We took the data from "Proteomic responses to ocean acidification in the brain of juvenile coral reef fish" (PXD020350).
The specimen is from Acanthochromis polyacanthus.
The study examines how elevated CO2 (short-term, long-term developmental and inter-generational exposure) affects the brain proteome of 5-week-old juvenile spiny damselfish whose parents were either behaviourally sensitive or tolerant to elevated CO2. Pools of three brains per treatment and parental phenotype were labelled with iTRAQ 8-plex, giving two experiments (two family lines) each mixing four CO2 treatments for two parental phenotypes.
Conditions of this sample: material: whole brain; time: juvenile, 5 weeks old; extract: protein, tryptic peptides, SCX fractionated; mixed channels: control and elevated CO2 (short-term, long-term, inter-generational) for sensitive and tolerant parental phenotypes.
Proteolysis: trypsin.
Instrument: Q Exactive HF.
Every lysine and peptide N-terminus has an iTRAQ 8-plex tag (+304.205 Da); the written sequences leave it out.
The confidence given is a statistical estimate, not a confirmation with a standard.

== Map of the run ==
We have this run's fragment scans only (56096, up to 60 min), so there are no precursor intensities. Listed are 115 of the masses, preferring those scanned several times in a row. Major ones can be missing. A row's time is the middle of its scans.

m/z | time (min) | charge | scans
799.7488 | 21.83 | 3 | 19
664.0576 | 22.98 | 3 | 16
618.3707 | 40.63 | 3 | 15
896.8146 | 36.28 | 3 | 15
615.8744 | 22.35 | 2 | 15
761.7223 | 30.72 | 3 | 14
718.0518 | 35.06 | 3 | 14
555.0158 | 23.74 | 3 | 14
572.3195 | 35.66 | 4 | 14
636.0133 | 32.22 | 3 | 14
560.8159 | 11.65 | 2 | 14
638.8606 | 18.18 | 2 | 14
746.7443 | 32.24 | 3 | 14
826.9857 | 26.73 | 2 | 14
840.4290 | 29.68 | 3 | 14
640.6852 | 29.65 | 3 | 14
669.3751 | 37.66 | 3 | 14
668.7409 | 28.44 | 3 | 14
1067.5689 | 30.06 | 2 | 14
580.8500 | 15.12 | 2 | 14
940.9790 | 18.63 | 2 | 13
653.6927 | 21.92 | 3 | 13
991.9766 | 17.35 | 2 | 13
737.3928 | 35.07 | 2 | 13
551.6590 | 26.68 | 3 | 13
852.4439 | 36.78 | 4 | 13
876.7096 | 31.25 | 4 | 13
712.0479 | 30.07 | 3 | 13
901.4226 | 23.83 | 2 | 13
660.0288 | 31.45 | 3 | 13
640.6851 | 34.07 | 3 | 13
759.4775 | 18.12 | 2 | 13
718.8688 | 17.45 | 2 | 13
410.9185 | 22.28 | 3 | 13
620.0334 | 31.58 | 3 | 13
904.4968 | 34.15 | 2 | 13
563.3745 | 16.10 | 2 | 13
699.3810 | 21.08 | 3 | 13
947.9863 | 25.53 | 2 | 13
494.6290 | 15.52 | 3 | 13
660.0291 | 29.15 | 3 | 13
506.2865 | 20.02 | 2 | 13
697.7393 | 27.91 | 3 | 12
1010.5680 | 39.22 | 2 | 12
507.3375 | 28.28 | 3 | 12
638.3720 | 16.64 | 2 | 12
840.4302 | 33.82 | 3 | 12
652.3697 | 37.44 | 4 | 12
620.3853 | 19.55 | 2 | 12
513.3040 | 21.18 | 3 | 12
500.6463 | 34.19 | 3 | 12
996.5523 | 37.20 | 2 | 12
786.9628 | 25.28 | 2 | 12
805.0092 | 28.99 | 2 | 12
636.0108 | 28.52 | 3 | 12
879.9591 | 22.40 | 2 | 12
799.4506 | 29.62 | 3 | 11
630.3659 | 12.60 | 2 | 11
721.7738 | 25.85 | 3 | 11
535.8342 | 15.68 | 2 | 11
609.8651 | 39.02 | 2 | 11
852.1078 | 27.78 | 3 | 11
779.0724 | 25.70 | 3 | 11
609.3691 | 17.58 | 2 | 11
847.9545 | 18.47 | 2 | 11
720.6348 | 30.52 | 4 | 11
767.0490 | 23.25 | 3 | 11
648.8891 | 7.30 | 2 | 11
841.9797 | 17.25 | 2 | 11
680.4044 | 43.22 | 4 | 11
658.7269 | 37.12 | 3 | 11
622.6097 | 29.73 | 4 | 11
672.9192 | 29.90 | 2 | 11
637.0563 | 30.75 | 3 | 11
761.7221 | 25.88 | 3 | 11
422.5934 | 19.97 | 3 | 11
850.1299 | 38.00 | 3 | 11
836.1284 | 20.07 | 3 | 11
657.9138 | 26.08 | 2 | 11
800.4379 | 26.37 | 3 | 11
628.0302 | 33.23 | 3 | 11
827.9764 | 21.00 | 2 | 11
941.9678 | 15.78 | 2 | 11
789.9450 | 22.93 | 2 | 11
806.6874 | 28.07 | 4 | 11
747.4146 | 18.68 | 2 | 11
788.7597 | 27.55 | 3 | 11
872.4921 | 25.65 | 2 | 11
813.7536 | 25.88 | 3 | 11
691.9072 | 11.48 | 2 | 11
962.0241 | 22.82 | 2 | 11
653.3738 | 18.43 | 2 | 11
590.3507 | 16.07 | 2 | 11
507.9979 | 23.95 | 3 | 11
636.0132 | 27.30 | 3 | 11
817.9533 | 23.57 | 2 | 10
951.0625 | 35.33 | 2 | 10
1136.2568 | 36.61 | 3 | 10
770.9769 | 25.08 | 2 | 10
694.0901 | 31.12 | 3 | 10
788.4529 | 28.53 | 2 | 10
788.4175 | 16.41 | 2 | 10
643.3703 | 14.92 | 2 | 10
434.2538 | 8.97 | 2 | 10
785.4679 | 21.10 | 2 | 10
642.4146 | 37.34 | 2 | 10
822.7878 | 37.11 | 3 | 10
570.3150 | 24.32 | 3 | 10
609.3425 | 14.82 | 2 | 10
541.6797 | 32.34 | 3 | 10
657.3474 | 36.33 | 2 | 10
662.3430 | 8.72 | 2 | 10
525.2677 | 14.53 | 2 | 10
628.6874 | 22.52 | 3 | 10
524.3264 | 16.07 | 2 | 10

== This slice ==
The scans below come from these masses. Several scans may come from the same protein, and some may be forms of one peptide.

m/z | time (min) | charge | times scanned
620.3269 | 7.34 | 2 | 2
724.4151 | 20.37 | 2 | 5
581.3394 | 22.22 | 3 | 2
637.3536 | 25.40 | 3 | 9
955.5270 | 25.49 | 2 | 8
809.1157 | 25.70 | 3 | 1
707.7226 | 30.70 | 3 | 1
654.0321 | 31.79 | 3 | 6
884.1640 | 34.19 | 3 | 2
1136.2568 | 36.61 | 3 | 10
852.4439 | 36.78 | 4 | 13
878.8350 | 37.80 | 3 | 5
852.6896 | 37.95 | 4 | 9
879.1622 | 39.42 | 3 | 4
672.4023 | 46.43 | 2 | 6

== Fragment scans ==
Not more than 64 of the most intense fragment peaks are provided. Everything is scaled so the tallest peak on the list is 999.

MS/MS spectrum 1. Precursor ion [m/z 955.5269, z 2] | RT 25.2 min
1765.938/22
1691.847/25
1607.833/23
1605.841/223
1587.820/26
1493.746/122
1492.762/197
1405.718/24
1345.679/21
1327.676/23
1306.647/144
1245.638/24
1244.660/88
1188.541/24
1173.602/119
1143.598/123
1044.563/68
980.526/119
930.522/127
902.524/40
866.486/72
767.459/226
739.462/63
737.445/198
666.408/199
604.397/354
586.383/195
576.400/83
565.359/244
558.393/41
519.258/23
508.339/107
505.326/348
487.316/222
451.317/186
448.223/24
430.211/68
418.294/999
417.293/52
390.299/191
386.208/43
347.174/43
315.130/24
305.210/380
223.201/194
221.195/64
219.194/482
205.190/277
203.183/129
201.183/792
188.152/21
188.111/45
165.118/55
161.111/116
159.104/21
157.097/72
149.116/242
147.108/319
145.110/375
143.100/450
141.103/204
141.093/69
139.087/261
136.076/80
Best candidate: ISVYYNEATGGK, 0.99
Protein: a variant or close relative of Tubulin beta chain (A0A3Q1GG69)
Annotation:
imm(Y): 136.076
intact tag: 305.210
internal NEA: 315.130
a1: 390.299
b1: 418.294
y1: 451.317
b2-H2O: 487.316
b2: 505.326
y2: 508.339
y3: 565.359
a3: 576.400
b3-H2O: 586.383
b3: 604.397
y4: 666.408
y5: 737.445
a4: 739.462
b4: 767.459
y6: 866.486
a5: 902.524
b5: 930.522
y7: 980.526
b6: 1044.563
y8: 1143.598
b7: 1173.602
b8: 1244.660
y9: 1306.647
b9-H2O: 1327.676
b9: 1345.679
y10: 1405.718
y11: 1492.762

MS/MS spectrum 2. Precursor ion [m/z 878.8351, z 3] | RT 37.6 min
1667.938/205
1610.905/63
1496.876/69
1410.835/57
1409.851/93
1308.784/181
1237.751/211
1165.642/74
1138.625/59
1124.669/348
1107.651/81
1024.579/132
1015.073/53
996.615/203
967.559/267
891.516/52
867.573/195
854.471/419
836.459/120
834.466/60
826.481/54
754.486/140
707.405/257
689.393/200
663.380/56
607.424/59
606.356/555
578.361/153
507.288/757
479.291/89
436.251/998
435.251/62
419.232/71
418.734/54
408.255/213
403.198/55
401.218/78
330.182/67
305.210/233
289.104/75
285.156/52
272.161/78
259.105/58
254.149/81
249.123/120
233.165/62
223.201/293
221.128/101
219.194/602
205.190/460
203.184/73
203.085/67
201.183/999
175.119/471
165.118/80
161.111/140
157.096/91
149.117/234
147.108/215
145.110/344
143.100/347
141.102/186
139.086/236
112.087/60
Best candidate: MAVTFIGNSTAIQELFKR, 0.99
Protein: a variant or close relative of Tubulin beta chain (A0A3Q1GG69)
Annotation:
imm(R-NH3): 112.087
y1: 175.119
internal TF-CO: 221.128
internal TF: 249.123
internal AVT-H2O: 254.149
internal GNS: 259.105
internal AVT: 272.161
internal IGN: 285.156
intact tag: 305.210
a1: 408.255
b1: 436.251
a2: 479.291
b2: 507.288
a3: 578.361
b3: 606.356
y2: 607.424
b4-H2O: 689.393
b4: 707.405
y3: 754.486
a5: 826.481
y12++: 834.466
b5-H2O: 836.459
b5: 854.471
y4: 867.573
b6: 967.559
y5: 996.615
y15++: 1015.073
b7: 1024.579
y6-NH3: 1107.651
y6: 1124.669
b8: 1138.625
y7: 1237.751
y8: 1308.784
y9: 1409.851
y10: 1496.876
y11: 1610.905
y12: 1667.938

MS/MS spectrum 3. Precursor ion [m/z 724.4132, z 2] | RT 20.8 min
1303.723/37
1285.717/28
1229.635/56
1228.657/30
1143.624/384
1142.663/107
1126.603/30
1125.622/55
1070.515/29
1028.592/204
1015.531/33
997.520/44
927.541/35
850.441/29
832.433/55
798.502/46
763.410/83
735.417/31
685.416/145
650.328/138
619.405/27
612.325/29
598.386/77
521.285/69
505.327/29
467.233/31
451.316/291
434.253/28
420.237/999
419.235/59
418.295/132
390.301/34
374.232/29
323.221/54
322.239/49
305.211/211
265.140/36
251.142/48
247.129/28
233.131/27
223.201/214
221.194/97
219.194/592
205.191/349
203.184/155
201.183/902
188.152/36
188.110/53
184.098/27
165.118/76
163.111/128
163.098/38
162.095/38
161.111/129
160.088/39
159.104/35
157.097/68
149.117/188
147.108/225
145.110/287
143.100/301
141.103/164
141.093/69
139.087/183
Best candidate: DTELSFK, 0.45 / DTESLFK, 0.30
Annotation (top candidate):
intact tag: 305.211
b1: 420.237
y1: 451.316
b2: 521.285
y2: 598.386
b3: 650.328
y3: 685.416
a4: 735.417
b4: 763.410
y4: 798.502
b5-H2O: 832.433
b5: 850.441
y5: 927.541
b6: 997.520
y6: 1028.592

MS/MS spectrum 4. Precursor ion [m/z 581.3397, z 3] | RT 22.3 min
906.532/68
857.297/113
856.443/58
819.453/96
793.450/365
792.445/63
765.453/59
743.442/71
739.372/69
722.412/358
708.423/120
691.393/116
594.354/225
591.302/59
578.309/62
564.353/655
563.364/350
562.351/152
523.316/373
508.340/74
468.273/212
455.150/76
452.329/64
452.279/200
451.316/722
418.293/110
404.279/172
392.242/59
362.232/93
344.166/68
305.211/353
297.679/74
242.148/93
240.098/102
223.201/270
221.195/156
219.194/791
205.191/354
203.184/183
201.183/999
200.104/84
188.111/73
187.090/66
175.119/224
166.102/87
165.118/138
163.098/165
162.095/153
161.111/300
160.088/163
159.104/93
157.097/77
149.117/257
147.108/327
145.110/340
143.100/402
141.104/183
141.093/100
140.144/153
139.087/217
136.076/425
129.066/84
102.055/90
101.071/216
Best candidate: FAAQALQQEK, 0.99
Protein: Copine-2 (A0A3Q1FTB6)
Annotation:
imm(Q): 101.071
imm(E): 102.055
intact tag: 305.211
y1: 451.316
b1: 452.279
b2: 523.316
y2-H2O: 562.351
b3: 594.354
y3-NH3: 691.393
y3: 708.423
b4: 722.412
a5: 765.453
b5: 793.450
y4-NH3: 819.453
b6: 906.532

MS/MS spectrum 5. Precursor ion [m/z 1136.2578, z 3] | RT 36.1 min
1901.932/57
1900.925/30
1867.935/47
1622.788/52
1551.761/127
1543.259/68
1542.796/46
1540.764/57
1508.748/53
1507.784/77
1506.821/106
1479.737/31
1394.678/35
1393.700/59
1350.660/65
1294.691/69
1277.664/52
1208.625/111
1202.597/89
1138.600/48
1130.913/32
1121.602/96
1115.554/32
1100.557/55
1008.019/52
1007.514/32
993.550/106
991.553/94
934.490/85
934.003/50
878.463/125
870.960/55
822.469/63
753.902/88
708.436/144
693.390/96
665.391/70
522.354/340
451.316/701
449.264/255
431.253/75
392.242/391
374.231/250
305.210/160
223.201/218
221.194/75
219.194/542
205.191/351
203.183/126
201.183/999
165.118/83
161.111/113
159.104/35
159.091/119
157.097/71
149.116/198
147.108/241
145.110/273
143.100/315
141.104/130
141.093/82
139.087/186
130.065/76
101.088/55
Best candidate: SGPFGQLFRPDNFVFGQSGAGNNWAK, 0.50 / SGPFGQIFRPDNFVFGQSGAGNNWAK, 0.50
Protein: a variant or close relative of Tubulin beta chain (A0A3Q1GG69)
Annotation (top candidate):
imm(W): 159.091
intact tag: 305.210
b1: 392.242
b2-H2O: 431.253
b2: 449.264
y1: 451.316
y2: 522.354
a4: 665.391
b4: 693.390
y3: 708.436
b11++: 753.902
y4: 822.469
b6: 878.463
b14++: 934.003
b7: 991.553
y6: 993.550
b15++: 1007.514
b15++ isotope: 1008.019
y8: 1121.602
b8: 1138.600
y9: 1208.625
y11: 1393.700
y24++: 1479.737
b11: 1506.821
y12: 1540.764
y15: 1900.925
y15 isotope: 1901.932

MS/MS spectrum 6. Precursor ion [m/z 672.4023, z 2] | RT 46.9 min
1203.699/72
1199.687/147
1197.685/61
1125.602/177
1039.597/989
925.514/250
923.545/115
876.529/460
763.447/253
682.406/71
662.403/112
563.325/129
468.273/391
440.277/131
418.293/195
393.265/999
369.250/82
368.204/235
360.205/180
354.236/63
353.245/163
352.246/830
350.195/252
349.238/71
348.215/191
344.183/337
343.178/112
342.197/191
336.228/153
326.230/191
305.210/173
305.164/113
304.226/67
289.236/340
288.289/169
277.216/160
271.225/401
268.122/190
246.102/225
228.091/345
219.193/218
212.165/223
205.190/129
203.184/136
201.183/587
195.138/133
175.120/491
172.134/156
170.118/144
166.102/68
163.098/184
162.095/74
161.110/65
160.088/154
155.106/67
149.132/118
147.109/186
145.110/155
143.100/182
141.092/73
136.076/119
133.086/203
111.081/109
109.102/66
Best candidate: YLTVAAVFR, 0.99
Protein: a variant or close relative of Tubulin beta chain (A0A3Q1GG69)
Annotation:
imm(Y): 136.076
y1: 175.120
y2-NH3: 305.164
intact tag: 305.210
a1: 440.277
b1: 468.273
y5: 563.325
y6: 662.403
b3: 682.406
y7: 763.447
y8: 876.529
b6: 923.545

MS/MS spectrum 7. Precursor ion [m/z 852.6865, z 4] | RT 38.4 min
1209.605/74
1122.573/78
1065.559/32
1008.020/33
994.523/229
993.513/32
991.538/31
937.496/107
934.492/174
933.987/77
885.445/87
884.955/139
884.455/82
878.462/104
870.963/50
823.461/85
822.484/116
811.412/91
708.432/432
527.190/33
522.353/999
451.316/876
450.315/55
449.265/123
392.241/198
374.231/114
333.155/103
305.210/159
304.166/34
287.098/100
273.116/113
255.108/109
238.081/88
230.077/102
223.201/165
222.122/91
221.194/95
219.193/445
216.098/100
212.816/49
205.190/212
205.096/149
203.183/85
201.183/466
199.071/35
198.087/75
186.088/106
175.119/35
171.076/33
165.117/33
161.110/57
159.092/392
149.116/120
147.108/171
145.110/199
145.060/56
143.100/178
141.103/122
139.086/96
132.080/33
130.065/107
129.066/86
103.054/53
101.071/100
Best candidate: SGPFGQLFRPDNFVFGQSGAGNN[Deamidated]WAK, 0.70 / SGPFGQIFRPDNFVFGQSGAGN[Deamidated]NWAK, 0.15 / SGPFGQLFRPDNFVFGQSGAGN[Deamidated]NWAK, 0.10
Protein: a variant or close relative of Tubulin beta chain (A0A3Q1GG69)
Annotation (top candidate):
imm(Q): 101.071
internal GA: 129.066
internal SG: 145.060
imm(W): 159.092
internal GQ: 186.088
internal QS-H2O: 198.087
internal FG: 205.096
internal QS: 216.098
internal DN: 230.077
internal GQS-H2O: 255.108
internal GQS: 273.116
internal GNN[Deamidated]: 287.098
internal VFG: 304.166
intact tag: 305.210
internal FGQ: 333.155
b1: 392.241
b2: 449.265
y1: 451.316
y2: 522.353
y3: 708.432
y4: 823.461
b6: 878.462
b13++: 884.455
b13++ isotope: 884.955
y14-H2O++: 885.445
b14++: 933.987
y5: 937.496
b7: 991.538
y6: 994.523
y7: 1065.559
y8: 1122.573
y9: 1209.605

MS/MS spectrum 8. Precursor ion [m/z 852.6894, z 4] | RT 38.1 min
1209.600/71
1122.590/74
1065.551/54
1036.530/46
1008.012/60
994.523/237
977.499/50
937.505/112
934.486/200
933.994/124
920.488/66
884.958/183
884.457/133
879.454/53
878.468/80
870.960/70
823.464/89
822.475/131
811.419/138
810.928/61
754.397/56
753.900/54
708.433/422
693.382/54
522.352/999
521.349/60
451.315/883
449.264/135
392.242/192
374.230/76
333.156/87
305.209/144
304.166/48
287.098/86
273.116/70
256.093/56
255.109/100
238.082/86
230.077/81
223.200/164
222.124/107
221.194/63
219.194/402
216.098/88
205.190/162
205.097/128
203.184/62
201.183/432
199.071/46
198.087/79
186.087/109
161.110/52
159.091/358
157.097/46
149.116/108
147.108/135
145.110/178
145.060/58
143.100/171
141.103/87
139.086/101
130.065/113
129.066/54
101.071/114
Best candidate: SGPFGQLFRPDNFVFGQSGAGNN[Deamidated]WAK, 0.35 / SGPFGQIFRPDNFVFGQSGAGN[Deamidated]NWAK, 0.35 / SGPFGQLFRPDNFVFGQSGAGN[Deamidated]NWAK, 0.30
Protein: a variant or close relative of Tubulin beta chain (A0A3Q1GG69)
Annotation (top candidate):
imm(Q): 101.071
internal GA: 129.066
internal SG: 145.060
imm(W): 159.091
internal GQ: 186.087
internal QS-H2O: 198.087
internal FG: 205.097
internal QS: 216.098
internal DN: 230.077
internal GNN[Deamidated]: 287.098
internal VFG: 304.166
intact tag: 305.209
internal FGQ: 333.156
b1: 392.242
b2: 449.264
y1: 451.315
y2: 522.352
b4: 693.382
y3: 708.433
b11++: 753.900
b11++ isotope: 754.397
b12++: 810.928
y4: 823.464
b6: 878.468
b13++: 884.457
b13++ isotope: 884.958
y5-NH3: 920.488
b14++: 933.994
y5: 937.505
y6-NH3: 977.499
y6: 994.523
y7: 1065.551
y8: 1122.590
y9: 1209.600

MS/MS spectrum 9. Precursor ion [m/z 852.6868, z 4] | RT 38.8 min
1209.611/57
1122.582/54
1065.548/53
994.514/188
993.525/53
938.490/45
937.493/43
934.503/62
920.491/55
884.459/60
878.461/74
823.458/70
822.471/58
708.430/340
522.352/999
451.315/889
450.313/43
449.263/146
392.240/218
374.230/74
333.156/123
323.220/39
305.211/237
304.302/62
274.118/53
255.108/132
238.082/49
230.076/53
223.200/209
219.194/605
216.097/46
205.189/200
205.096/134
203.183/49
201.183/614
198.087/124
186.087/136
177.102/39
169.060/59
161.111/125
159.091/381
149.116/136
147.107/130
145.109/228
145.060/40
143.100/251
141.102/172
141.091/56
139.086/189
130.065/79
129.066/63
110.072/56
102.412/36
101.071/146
Best candidate: SGPFGQLFRPDNFVFGQSGAGN[Deamidated]NWAK, 0.40 / SGPFGQIFRPDNFVFGQSGAGNN[Deamidated]WAK, 0.30 / SGPFGQLFRPDNFVFGQSGAGNN[Deamidated]WAK, 0.25
Protein: a variant or close relative of Tubulin beta chain (A0A3Q1GG69)
Annotation (top candidate):
imm(Q): 101.071
internal GA: 129.066
internal SG: 145.060
imm(W): 159.091
internal FG-CO: 177.102
internal GQ: 186.087
internal QS-H2O: 198.087
internal FG: 205.096
internal QS: 216.097
internal DN: 230.076
intact tag: 305.211
internal FGQ: 333.156
b1: 392.240
b2: 449.263
y1: 451.315
y2: 522.352
y3: 708.430
y4: 822.471
b6: 878.461
b13++: 884.459
y5: 937.493
y5 isotope: 938.490
y6: 994.514
y7: 1065.548
y8: 1122.582
y9: 1209.611

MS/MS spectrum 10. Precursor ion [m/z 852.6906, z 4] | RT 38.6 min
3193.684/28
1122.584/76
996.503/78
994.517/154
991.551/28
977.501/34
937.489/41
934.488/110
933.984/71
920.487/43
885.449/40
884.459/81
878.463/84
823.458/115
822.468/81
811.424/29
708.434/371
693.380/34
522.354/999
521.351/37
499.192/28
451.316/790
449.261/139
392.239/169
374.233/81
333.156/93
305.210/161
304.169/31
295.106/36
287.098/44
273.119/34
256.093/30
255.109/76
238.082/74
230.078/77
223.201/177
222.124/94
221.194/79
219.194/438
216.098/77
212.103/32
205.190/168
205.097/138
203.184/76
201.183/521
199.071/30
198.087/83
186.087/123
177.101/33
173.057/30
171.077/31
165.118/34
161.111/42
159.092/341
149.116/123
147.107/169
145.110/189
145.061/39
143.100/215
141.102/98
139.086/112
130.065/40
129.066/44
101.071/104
Best candidate: SGPFGQIFRPDNFVFGQSGAGNN[Deamidated]WAK, 0.50 / SGPFGQLFRPDNFVFGQSGAGNN[Deamidated]WAK, 0.45
Protein: a variant or close relative of Tubulin beta chain (A0A3Q1GG69)
Annotation (top candidate):
imm(Q): 101.071
internal GA: 129.066
internal SG: 145.061
imm(W): 159.092
internal FG-CO: 177.101
internal GQ: 186.087
internal QS-H2O: 198.087
internal FG: 205.097
internal QS: 216.098
internal DN: 230.078
internal GQS-H2O: 255.109
internal GQS: 273.119
internal GNN[Deamidated]: 287.098
intact tag: 305.210
internal FGQ: 333.156
b1: 392.239
b2: 449.261
y1: 451.316
y2: 522.354
b4: 693.380
y3: 708.434
y4: 823.458
b6: 878.463
b13++: 884.459
y14-H2O++: 885.449
y5-NH3: 920.487
b14++: 933.984
b14++ isotope: 934.488
y5: 937.489
y6-NH3: 977.501
b7: 991.551
y6: 994.517
y8: 1122.584

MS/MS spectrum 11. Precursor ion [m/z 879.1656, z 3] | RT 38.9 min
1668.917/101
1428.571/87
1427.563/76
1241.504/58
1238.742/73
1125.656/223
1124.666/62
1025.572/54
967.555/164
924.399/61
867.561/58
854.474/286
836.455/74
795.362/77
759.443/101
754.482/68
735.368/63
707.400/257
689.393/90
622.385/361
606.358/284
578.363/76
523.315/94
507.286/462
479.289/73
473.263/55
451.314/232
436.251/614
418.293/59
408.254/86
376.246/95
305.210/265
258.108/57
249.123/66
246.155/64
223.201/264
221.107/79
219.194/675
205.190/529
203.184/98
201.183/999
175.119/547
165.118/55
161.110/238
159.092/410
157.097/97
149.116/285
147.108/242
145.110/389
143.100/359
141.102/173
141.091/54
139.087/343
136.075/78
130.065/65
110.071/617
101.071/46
Compared with scan 2, this peptide measures about 0.99 Da heavier. Recurring here: that scan's b2, b3, b4, b5, b6, y1, y3 and y4. Moved by the same mass: that scan's y6 to 1125.656, y7 to 1238.742, y12 to 1668.917.
Best candidate: MAVTFIGNSTAIQ[Deamidated]ELFKR, 0.75 / MAVTFIGNSTAIQELFKR via the M+1 peak, 0.10 / MAVTFIGN[Deamidated]STAIQELFKR, 0.05
Protein: a variant or close relative of Tubulin beta chain (A0A3Q1GG69)
Annotation (top candidate):
y1: 175.119
intact tag: 305.210
a1: 408.254
b1: 436.251
a2: 479.289
b2: 507.286
a3: 578.363
b3: 606.358
b4-H2O: 689.393
b4: 707.400
y3: 754.482
b5-H2O: 836.455
b5: 854.474
y4: 867.561
b6: 967.555
y6: 1125.656
y7: 1238.742
y12: 1668.917

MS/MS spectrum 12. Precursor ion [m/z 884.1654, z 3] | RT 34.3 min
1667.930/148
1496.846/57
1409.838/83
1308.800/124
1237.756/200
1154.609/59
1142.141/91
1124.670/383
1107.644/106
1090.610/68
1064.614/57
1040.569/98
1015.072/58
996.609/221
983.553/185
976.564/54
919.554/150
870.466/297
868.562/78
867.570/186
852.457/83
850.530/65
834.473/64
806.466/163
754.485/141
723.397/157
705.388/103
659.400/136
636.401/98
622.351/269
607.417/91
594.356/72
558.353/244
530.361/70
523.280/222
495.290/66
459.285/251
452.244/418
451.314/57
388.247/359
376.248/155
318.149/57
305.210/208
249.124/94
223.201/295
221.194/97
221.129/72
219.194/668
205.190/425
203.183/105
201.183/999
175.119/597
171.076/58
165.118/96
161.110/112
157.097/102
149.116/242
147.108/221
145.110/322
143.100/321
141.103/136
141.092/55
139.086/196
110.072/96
Relative to scan 2, the neutral mass is about 15.99 Da heavier. The peaks in common include that scan's y6, y7, y8, y9, y10, y12, y12++ and y15++. Shifted by that mass: that scan's b1 to 452.244, b2 to 523.280, b3 to 622.351, b4 to 723.397, b5 to 870.466.
Best candidate: M[Oxidation]AVTFIGNSTAIQELFKR, 0.99
Protein: a variant or close relative of Tubulin beta chain (A0A3Q1GG69)
Annotation:
y1: 175.119
intact tag: 305.210
b1: 452.244
b2-CH4SO: 459.285
a2: 495.290
b2: 523.280
b3-CH4SO: 558.353
a3: 594.356
y2: 607.417
b3: 622.351
b4-CH4SO: 659.400
b4-H2O: 705.388
b4: 723.397
y3: 754.485
b5-CH4SO: 806.466
y12++: 834.473
y4-NH3: 850.530
b5-H2O: 852.457
y4: 867.570
b5: 870.466
b6-CH4SO: 919.554
b6: 983.553
y5: 996.609
y15++: 1015.072
b7: 1040.569
y16++: 1064.614
b8-CH4SO: 1090.610
y6-NH3: 1107.644
y6: 1124.670
b8: 1154.609
y7: 1237.756
y8: 1308.800
y9: 1409.838
y10: 1496.846
y12: 1667.930

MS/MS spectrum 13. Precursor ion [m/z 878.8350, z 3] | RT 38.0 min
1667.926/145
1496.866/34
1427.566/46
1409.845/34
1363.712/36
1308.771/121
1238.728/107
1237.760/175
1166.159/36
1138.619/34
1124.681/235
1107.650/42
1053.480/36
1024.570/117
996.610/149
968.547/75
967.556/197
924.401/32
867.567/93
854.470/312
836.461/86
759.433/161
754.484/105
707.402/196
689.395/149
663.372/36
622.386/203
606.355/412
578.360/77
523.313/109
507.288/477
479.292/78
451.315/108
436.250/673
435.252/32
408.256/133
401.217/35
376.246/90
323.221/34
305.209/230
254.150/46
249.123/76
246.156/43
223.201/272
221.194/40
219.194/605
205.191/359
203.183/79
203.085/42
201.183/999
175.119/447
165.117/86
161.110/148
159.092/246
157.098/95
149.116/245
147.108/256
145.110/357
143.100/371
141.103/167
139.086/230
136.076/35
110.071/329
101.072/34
Same precursor as scan 2 and at about the same time. The peaks in common include scan 2's y1, y3, y4, y5, y7, y9, y10 and y12.
Best candidate: MAVTFIGNSTAIQELFKR, 0.99
Protein: a variant or close relative of Tubulin beta chain (A0A3Q1GG69)
Annotation:
imm(Q): 101.072
y1: 175.119
internal TF: 249.123
intact tag: 305.209
a1: 408.256
b1: 436.250
a2: 479.292
b2: 507.288
a3: 578.360
b3: 606.355
b4-H2O: 689.395
b4: 707.402
y3: 754.484
b5-H2O: 836.461
b5: 854.470
y4: 867.567
b6: 967.556
y5: 996.610
b7: 1024.570
y6-NH3: 1107.650
b8: 1138.619
y7: 1237.760
y9: 1409.845
y10: 1496.866
y12: 1667.926

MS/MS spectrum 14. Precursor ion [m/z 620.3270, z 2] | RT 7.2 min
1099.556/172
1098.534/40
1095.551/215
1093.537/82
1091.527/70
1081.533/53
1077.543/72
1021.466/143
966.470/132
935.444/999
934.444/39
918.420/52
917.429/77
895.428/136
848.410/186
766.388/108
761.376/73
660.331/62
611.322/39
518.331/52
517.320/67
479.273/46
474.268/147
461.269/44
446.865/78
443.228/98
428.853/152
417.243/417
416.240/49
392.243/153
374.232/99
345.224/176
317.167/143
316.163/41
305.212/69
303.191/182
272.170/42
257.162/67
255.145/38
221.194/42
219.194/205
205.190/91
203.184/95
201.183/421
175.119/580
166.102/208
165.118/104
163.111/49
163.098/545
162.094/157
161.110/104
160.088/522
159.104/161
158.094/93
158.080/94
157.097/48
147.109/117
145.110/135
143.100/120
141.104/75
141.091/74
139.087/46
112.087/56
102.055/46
Best candidate: SSTGEEAVR, 0.99
Protein: Copine-2 (A0A3Q1FTB6)
Annotation:
imm(E): 102.055
imm(R-NH3): 112.087
y1-NH3: 158.094
y1: 175.119
y2-NH3: 257.162
intact tag: 305.212
y3: 345.224
b1: 392.243
b2-H2O: 461.269
y4: 474.268
b2: 479.273
parent-H2O++: 611.322
y6: 660.331
y7: 761.376
b5: 766.388
y8: 848.410
b6: 895.428
b7: 966.470

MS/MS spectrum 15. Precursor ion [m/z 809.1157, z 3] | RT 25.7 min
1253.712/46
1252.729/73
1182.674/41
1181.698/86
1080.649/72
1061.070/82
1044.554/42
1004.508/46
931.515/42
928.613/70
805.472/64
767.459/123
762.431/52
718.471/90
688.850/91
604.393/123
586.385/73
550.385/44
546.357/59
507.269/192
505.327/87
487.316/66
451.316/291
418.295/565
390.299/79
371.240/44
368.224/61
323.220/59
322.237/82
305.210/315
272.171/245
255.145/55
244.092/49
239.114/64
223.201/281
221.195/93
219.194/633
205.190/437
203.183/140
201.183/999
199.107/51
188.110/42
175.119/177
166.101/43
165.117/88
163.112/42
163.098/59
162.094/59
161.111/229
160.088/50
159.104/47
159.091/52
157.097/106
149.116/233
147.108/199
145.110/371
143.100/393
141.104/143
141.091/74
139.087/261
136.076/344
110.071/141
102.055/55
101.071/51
Against scan 1, the neutral mass is about 515.29 Da heavier. The peaks in common include scan 1's b1, b2, b3, b4 and b6. Moved by the same mass: scan 1's y3 to 1080.649 (y7 here), y4 to 1181.698 (y8 here), y5 to 1252.729 (y9 here).
Best candidate: ISVYYNEATGGKYVPR, 0.99
Protein: a variant or close relative of Tubulin beta chain (A0A3Q1GG69)
Annotation:
imm(E): 102.055
imm(Y): 136.076
y1: 175.119
y2-NH3: 255.145
y2: 272.171
intact tag: 305.210
y3: 371.240
a1: 390.299
b1: 418.295
b2-H2O: 487.316
b2: 505.327
b3-H2O: 586.385
b3: 604.393
b4: 767.459
y15++: 1004.508
b6: 1044.554
y7: 1080.649
y8: 1181.698
y9: 1252.729

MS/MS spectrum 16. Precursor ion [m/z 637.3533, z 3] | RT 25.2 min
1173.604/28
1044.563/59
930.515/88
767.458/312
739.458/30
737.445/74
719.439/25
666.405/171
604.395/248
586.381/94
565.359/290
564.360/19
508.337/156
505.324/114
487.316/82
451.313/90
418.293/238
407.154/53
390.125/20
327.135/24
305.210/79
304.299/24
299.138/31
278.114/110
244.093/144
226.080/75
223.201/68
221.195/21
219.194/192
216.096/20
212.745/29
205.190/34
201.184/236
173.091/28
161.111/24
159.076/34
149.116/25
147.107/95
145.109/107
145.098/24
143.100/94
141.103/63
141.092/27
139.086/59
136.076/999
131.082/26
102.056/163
The same neutral mass as scan 1, in a different charge state and at about the same time. Recurring here: that scan's b5, b6, b7, y1, y2, y3, y4 and y5.
Best candidate: ISVYYNEATGGK, 0.99
Protein: a variant or close relative of Tubulin beta chain (A0A3Q1GG69)
Annotation:
imm(E): 102.056
internal TG-CO: 131.082
imm(Y): 136.076
internal AT-CO: 145.098
internal TG: 159.076
internal AT: 173.091
internal TGG: 216.096
internal NE-H2O: 226.080
internal NE: 244.093
internal YN: 278.114
internal YY-CO: 299.138
intact tag: 305.210
internal YY: 327.135
internal YNE: 407.154
b1: 418.293
y1: 451.313
b2-H2O: 487.316
b2: 505.324
y2: 508.337
y3: 565.359
b3-H2O: 586.381
b3: 604.395
y4: 666.405
y5-H2O: 719.439
y5: 737.445
a4: 739.458
b4: 767.458
b5: 930.515
b6: 1044.563
b7: 1173.604

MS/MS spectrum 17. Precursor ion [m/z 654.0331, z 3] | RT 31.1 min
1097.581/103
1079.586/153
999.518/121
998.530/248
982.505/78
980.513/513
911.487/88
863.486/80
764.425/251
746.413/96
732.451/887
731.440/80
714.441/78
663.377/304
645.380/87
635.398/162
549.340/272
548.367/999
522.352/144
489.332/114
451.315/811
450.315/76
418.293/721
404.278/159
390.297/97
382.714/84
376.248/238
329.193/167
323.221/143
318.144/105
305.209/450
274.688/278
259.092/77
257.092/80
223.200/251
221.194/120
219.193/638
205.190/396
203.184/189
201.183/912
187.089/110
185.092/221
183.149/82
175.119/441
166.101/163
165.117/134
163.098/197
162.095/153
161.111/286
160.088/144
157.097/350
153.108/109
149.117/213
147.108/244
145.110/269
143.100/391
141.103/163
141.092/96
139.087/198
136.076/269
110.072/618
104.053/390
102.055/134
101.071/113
Best candidate: IMNTFSVMPSPK, 0.99
Protein: a variant or close relative of Tubulin beta chain (A0A3Q1GG69)
Annotation:
imm(M): 104.053
internal PS-CO: 157.097
internal PS: 185.092
y2++: 274.688
intact tag: 305.209
internal SVM: 318.144
a1: 390.297
b1: 418.293
y1: 451.315
y2: 548.367
b2: 549.340
y3: 635.398
b3: 663.377
y4-H2O: 714.441
y4: 732.451
b4-H2O: 746.413
b4: 764.425
y5: 863.486
b5: 911.487
b6-H2O: 980.513
b6: 998.530
b7-H2O: 1079.586
b7: 1097.581

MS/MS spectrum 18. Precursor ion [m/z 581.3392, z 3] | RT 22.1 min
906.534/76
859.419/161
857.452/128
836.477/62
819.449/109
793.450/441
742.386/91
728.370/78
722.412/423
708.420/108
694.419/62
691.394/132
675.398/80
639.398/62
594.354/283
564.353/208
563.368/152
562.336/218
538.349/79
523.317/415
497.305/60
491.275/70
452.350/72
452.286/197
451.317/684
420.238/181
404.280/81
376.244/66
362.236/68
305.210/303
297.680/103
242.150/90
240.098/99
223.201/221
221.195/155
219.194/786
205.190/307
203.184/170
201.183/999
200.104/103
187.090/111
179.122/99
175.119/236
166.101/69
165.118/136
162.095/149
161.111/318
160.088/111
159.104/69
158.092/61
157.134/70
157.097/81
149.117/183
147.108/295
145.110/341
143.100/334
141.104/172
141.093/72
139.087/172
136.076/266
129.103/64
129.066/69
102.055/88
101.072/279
The same precursor as scan 4 and at about the same time. The peaks in common include that scan's b2, b3, b4, b5, b6, y1 and y3.
Best candidate: FAAQALQQEK, 0.99
Protein: Copine-2 (A0A3Q1FTB6)
Annotation:
imm(Q): 101.072
imm(E): 102.055
intact tag: 305.210
y1: 451.317
b2: 523.317
b3: 594.354
y3-NH3: 691.394
a4: 694.419
y3: 708.420
b4: 722.412
b5: 793.450
y4-NH3: 819.449
y4: 836.477
b6: 906.534

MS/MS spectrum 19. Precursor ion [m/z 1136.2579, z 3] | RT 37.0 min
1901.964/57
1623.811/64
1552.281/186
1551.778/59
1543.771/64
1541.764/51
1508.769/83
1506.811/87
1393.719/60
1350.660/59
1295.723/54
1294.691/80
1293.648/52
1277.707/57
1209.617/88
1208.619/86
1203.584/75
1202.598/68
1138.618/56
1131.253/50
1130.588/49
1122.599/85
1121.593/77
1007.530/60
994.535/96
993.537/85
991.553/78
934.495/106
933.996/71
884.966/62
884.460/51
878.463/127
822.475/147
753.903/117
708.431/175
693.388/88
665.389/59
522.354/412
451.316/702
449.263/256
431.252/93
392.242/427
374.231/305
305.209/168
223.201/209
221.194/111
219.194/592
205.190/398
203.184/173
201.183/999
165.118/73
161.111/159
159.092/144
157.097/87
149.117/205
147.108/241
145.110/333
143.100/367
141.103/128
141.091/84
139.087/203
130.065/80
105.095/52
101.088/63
Best candidate: SGPFGQLFRPDNFVFGQSGAGNNWAK, 0.50 / SGPFGQIFRPDNFVFGQSGAGNNWAK, 0.50
Protein: a variant or close relative of Tubulin beta chain (A0A3Q1GG69)
Annotation (top candidate):
imm(W): 159.092
intact tag: 305.209
b1: 392.242
b2-H2O: 431.252
b2: 449.263
y1: 451.316
y2: 522.354
a4: 665.389
b4: 693.388
y3: 708.431
b11++: 753.903
y4: 822.475
b6: 878.463
b13++: 884.460
y14-H2O++: 884.966
b14++: 933.996
b14++ isotope: 934.495
b7: 991.553
y6: 993.537
y6 isotope: 994.535
b15++: 1007.530
y8: 1121.593
y8 isotope: 1122.599
parent-NH3+++: 1130.588
b8: 1138.618
y9: 1208.619
y9 isotope: 1209.617
b9-NH3: 1277.707
y11: 1393.719
b11: 1506.811

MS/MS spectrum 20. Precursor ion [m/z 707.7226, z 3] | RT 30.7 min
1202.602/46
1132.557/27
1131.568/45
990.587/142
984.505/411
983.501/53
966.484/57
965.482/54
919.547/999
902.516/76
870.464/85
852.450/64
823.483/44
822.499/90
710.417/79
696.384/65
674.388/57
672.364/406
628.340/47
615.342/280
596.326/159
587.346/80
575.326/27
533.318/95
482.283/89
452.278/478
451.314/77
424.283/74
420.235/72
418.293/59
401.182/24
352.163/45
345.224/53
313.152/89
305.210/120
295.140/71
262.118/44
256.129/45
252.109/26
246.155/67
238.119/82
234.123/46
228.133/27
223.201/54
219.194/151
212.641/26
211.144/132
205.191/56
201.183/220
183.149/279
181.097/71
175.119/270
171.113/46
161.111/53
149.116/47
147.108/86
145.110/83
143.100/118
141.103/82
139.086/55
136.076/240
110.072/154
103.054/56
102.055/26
Best candidate: FYGPTNFAPIINHVAR, 0.99
Protein: Copine-2 (A0A3Q1FTB6)
Annotation:
imm(H): 110.072
imm(Y): 136.076
internal VA: 171.113
y1: 175.119
internal PI-CO: 183.149
internal PI: 211.144
internal IN: 228.133
internal NF-CO: 234.123
internal GPT-H2O: 238.119
y2: 246.155
internal NH: 252.109
internal GPT: 256.129
internal NF: 262.118
internal PTN-H2O: 295.140
intact tag: 305.210
internal PTN: 313.152
y3: 345.224
a1: 424.283
b1: 452.278
y4: 482.283
internal PIINH: 575.326
a2: 587.346
y5: 596.326
b2: 615.342
b3: 672.364
y7: 822.499
b5-H2O: 852.450
b5: 870.464
y8-NH3: 902.516
y8: 919.547
b6-H2O: 966.484
b6: 984.505
y9: 990.587
b7: 1131.568
b8: 1202.602

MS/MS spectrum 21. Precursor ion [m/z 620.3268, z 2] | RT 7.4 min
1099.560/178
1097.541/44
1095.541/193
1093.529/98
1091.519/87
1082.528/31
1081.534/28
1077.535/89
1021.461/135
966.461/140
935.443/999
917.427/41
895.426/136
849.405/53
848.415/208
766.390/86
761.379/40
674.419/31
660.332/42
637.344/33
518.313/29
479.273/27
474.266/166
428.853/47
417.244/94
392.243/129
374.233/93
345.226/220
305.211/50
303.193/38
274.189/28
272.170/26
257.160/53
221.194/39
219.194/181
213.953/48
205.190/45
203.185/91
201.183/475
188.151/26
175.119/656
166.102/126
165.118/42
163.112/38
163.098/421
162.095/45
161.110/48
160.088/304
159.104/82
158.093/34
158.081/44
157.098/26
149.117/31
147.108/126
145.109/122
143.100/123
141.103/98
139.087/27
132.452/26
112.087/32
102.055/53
Same precursor as scan 14 and at about the same time. Shared peaks include scan 14's b6, b7, y1, y3, y4, y6, y7 and y8.
Best candidate: SSTGEEAVR, 0.99
Protein: Copine-2 (A0A3Q1FTB6)
Annotation:
imm(E): 102.055
imm(R-NH3): 112.087
y1-NH3: 158.093
y1: 175.119
y2-NH3: 257.160
y2: 274.189
intact tag: 305.211
y3: 345.226
b1: 392.243
y4: 474.266
b2: 479.273
b4: 637.344
y6: 660.332
y7: 761.379
b5: 766.390
y8: 848.415
b6: 895.426
b7: 966.461

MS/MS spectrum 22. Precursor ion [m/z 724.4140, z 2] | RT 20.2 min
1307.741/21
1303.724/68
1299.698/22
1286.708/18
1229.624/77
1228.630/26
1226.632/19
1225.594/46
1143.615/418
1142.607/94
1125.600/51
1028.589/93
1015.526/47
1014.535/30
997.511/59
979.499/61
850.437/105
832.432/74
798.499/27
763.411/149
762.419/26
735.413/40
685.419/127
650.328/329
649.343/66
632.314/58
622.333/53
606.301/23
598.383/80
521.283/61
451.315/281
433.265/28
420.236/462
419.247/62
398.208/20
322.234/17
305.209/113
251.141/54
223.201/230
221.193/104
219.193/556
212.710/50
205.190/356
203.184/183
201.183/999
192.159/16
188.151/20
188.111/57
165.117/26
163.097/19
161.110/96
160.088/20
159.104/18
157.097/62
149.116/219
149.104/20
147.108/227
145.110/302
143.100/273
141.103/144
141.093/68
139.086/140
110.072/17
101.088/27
Best candidate: DTELSFK, 0.70
Annotation:
intact tag: 305.209
b1: 420.236
y1: 451.315
b2: 521.283
y2: 598.383
a3: 622.333
b3-H2O: 632.314
b3: 650.328
y3: 685.419
a4: 735.413
b4: 763.411
y4: 798.499
b5-H2O: 832.432
b5: 850.437
b6-H2O: 979.499
b6: 997.511
y6: 1028.589

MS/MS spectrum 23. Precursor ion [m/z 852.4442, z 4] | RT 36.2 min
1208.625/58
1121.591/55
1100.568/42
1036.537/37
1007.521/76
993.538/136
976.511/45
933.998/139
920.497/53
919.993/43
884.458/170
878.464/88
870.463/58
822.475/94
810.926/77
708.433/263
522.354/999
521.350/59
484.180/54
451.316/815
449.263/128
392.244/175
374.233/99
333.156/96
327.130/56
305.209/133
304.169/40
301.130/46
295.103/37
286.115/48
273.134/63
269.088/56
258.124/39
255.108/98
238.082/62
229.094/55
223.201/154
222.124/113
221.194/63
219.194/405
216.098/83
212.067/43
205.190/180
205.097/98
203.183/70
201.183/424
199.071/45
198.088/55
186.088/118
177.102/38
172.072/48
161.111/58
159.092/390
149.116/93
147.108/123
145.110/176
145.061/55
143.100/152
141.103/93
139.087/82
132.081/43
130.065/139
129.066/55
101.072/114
Best candidate: SGPFGQLFRPDNFVFGQSGAGNNWAK, 0.50 / SGPFGQIFRPDNFVFGQSGAGNNWAK, 0.50
Protein: a variant or close relative of Tubulin beta chain (A0A3Q1GG69)
Annotation (top candidate):
imm(Q): 101.072
internal GA: 129.066
internal SG: 145.061
imm(W): 159.092
internal GN: 172.072
internal FG-CO: 177.102
internal GQ: 186.088
internal QS-H2O: 198.088
internal FG: 205.097
internal QS: 216.098
internal NN: 229.094
internal WA: 258.124
internal NW-CO: 273.134
internal GNN: 286.115
internal NW: 301.130
intact tag: 305.209
internal PDN: 327.130
internal FGQ: 333.156
b1: 392.244
b2: 449.263
y1: 451.316
y2: 522.354
y3: 708.433
b12++: 810.926
y4: 822.475
b6: 878.464
b13++: 884.458
b14++: 933.998
y6-NH3: 976.511
y6: 993.538
b15++: 1007.521
y8: 1121.591
y9: 1208.625

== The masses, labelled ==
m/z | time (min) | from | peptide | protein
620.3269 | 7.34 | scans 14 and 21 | SSTGEEAVR | Copine-2 (A0A3Q1FTB6)
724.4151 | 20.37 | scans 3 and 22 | DTELSFK (uncertain) | -
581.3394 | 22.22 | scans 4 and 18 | FAAQALQQEK | Copine-2 (A0A3Q1FTB6)
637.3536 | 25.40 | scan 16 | ISVYYNEATGGK | a variant or close relative of Tubulin beta chain (A0A3Q1GG69)
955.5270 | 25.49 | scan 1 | ISVYYNEATGGK | a variant or close relative of Tubulin beta chain (A0A3Q1GG69)
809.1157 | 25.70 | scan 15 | ISVYYNEATGGKYVPR | a variant or close relative of Tubulin beta chain (A0A3Q1GG69)
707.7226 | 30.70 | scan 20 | FYGPTNFAPIINHVAR | Copine-2 (A0A3Q1FTB6)
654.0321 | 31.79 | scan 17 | IMNTFSVMPSPK | a variant or close relative of Tubulin beta chain (A0A3Q1GG69)
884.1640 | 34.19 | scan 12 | M[Oxidation]AVTFIGNSTAIQELFKR | a variant or close relative of Tubulin beta chain (A0A3Q1GG69)
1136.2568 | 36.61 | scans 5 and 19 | SGPFGQLFRPDNFVFGQSGAGNNWAK (I or L uncertain) | a variant or close relative of Tubulin beta chain (A0A3Q1GG69)
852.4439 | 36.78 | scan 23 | SGPFGQLFRPDNFVFGQSGAGNNWAK (I or L uncertain) | a variant or close relative of Tubulin beta chain (A0A3Q1GG69)
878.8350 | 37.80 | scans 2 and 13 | MAVTFIGNSTAIQELFKR | a variant or close relative of Tubulin beta chain (A0A3Q1GG69)
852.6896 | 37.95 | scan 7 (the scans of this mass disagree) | SGPFGQLFRPDNFVFGQSGAGNN[Deamidated]WAK (site uncertain) | a variant or close relative of Tubulin beta chain (A0A3Q1GG69)
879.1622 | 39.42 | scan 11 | MAVTFIGNSTAIQ[Deamidated]ELFKR (modification uncertain) | a variant or close relative of Tubulin beta chain (A0A3Q1GG69)
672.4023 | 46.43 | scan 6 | YLTVAAVFR | a variant or close relative of Tubulin beta chain (A0A3Q1GG69)

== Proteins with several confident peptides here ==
- Scans 1, 2, 5, 6, 7, 8, 9, 10, 11, 12, 13, 15, 16, 17, 19 and 23: 7 peptides of Tubulin beta chain (A0A3Q1GG69) or of its close relatives.
- Scans 4, 14, 18, 20 and 21: 3 peptides of Copine-2 (A0A3Q1FTB6). These scans cover residues 405-430 and 490-498 of its 546 residues.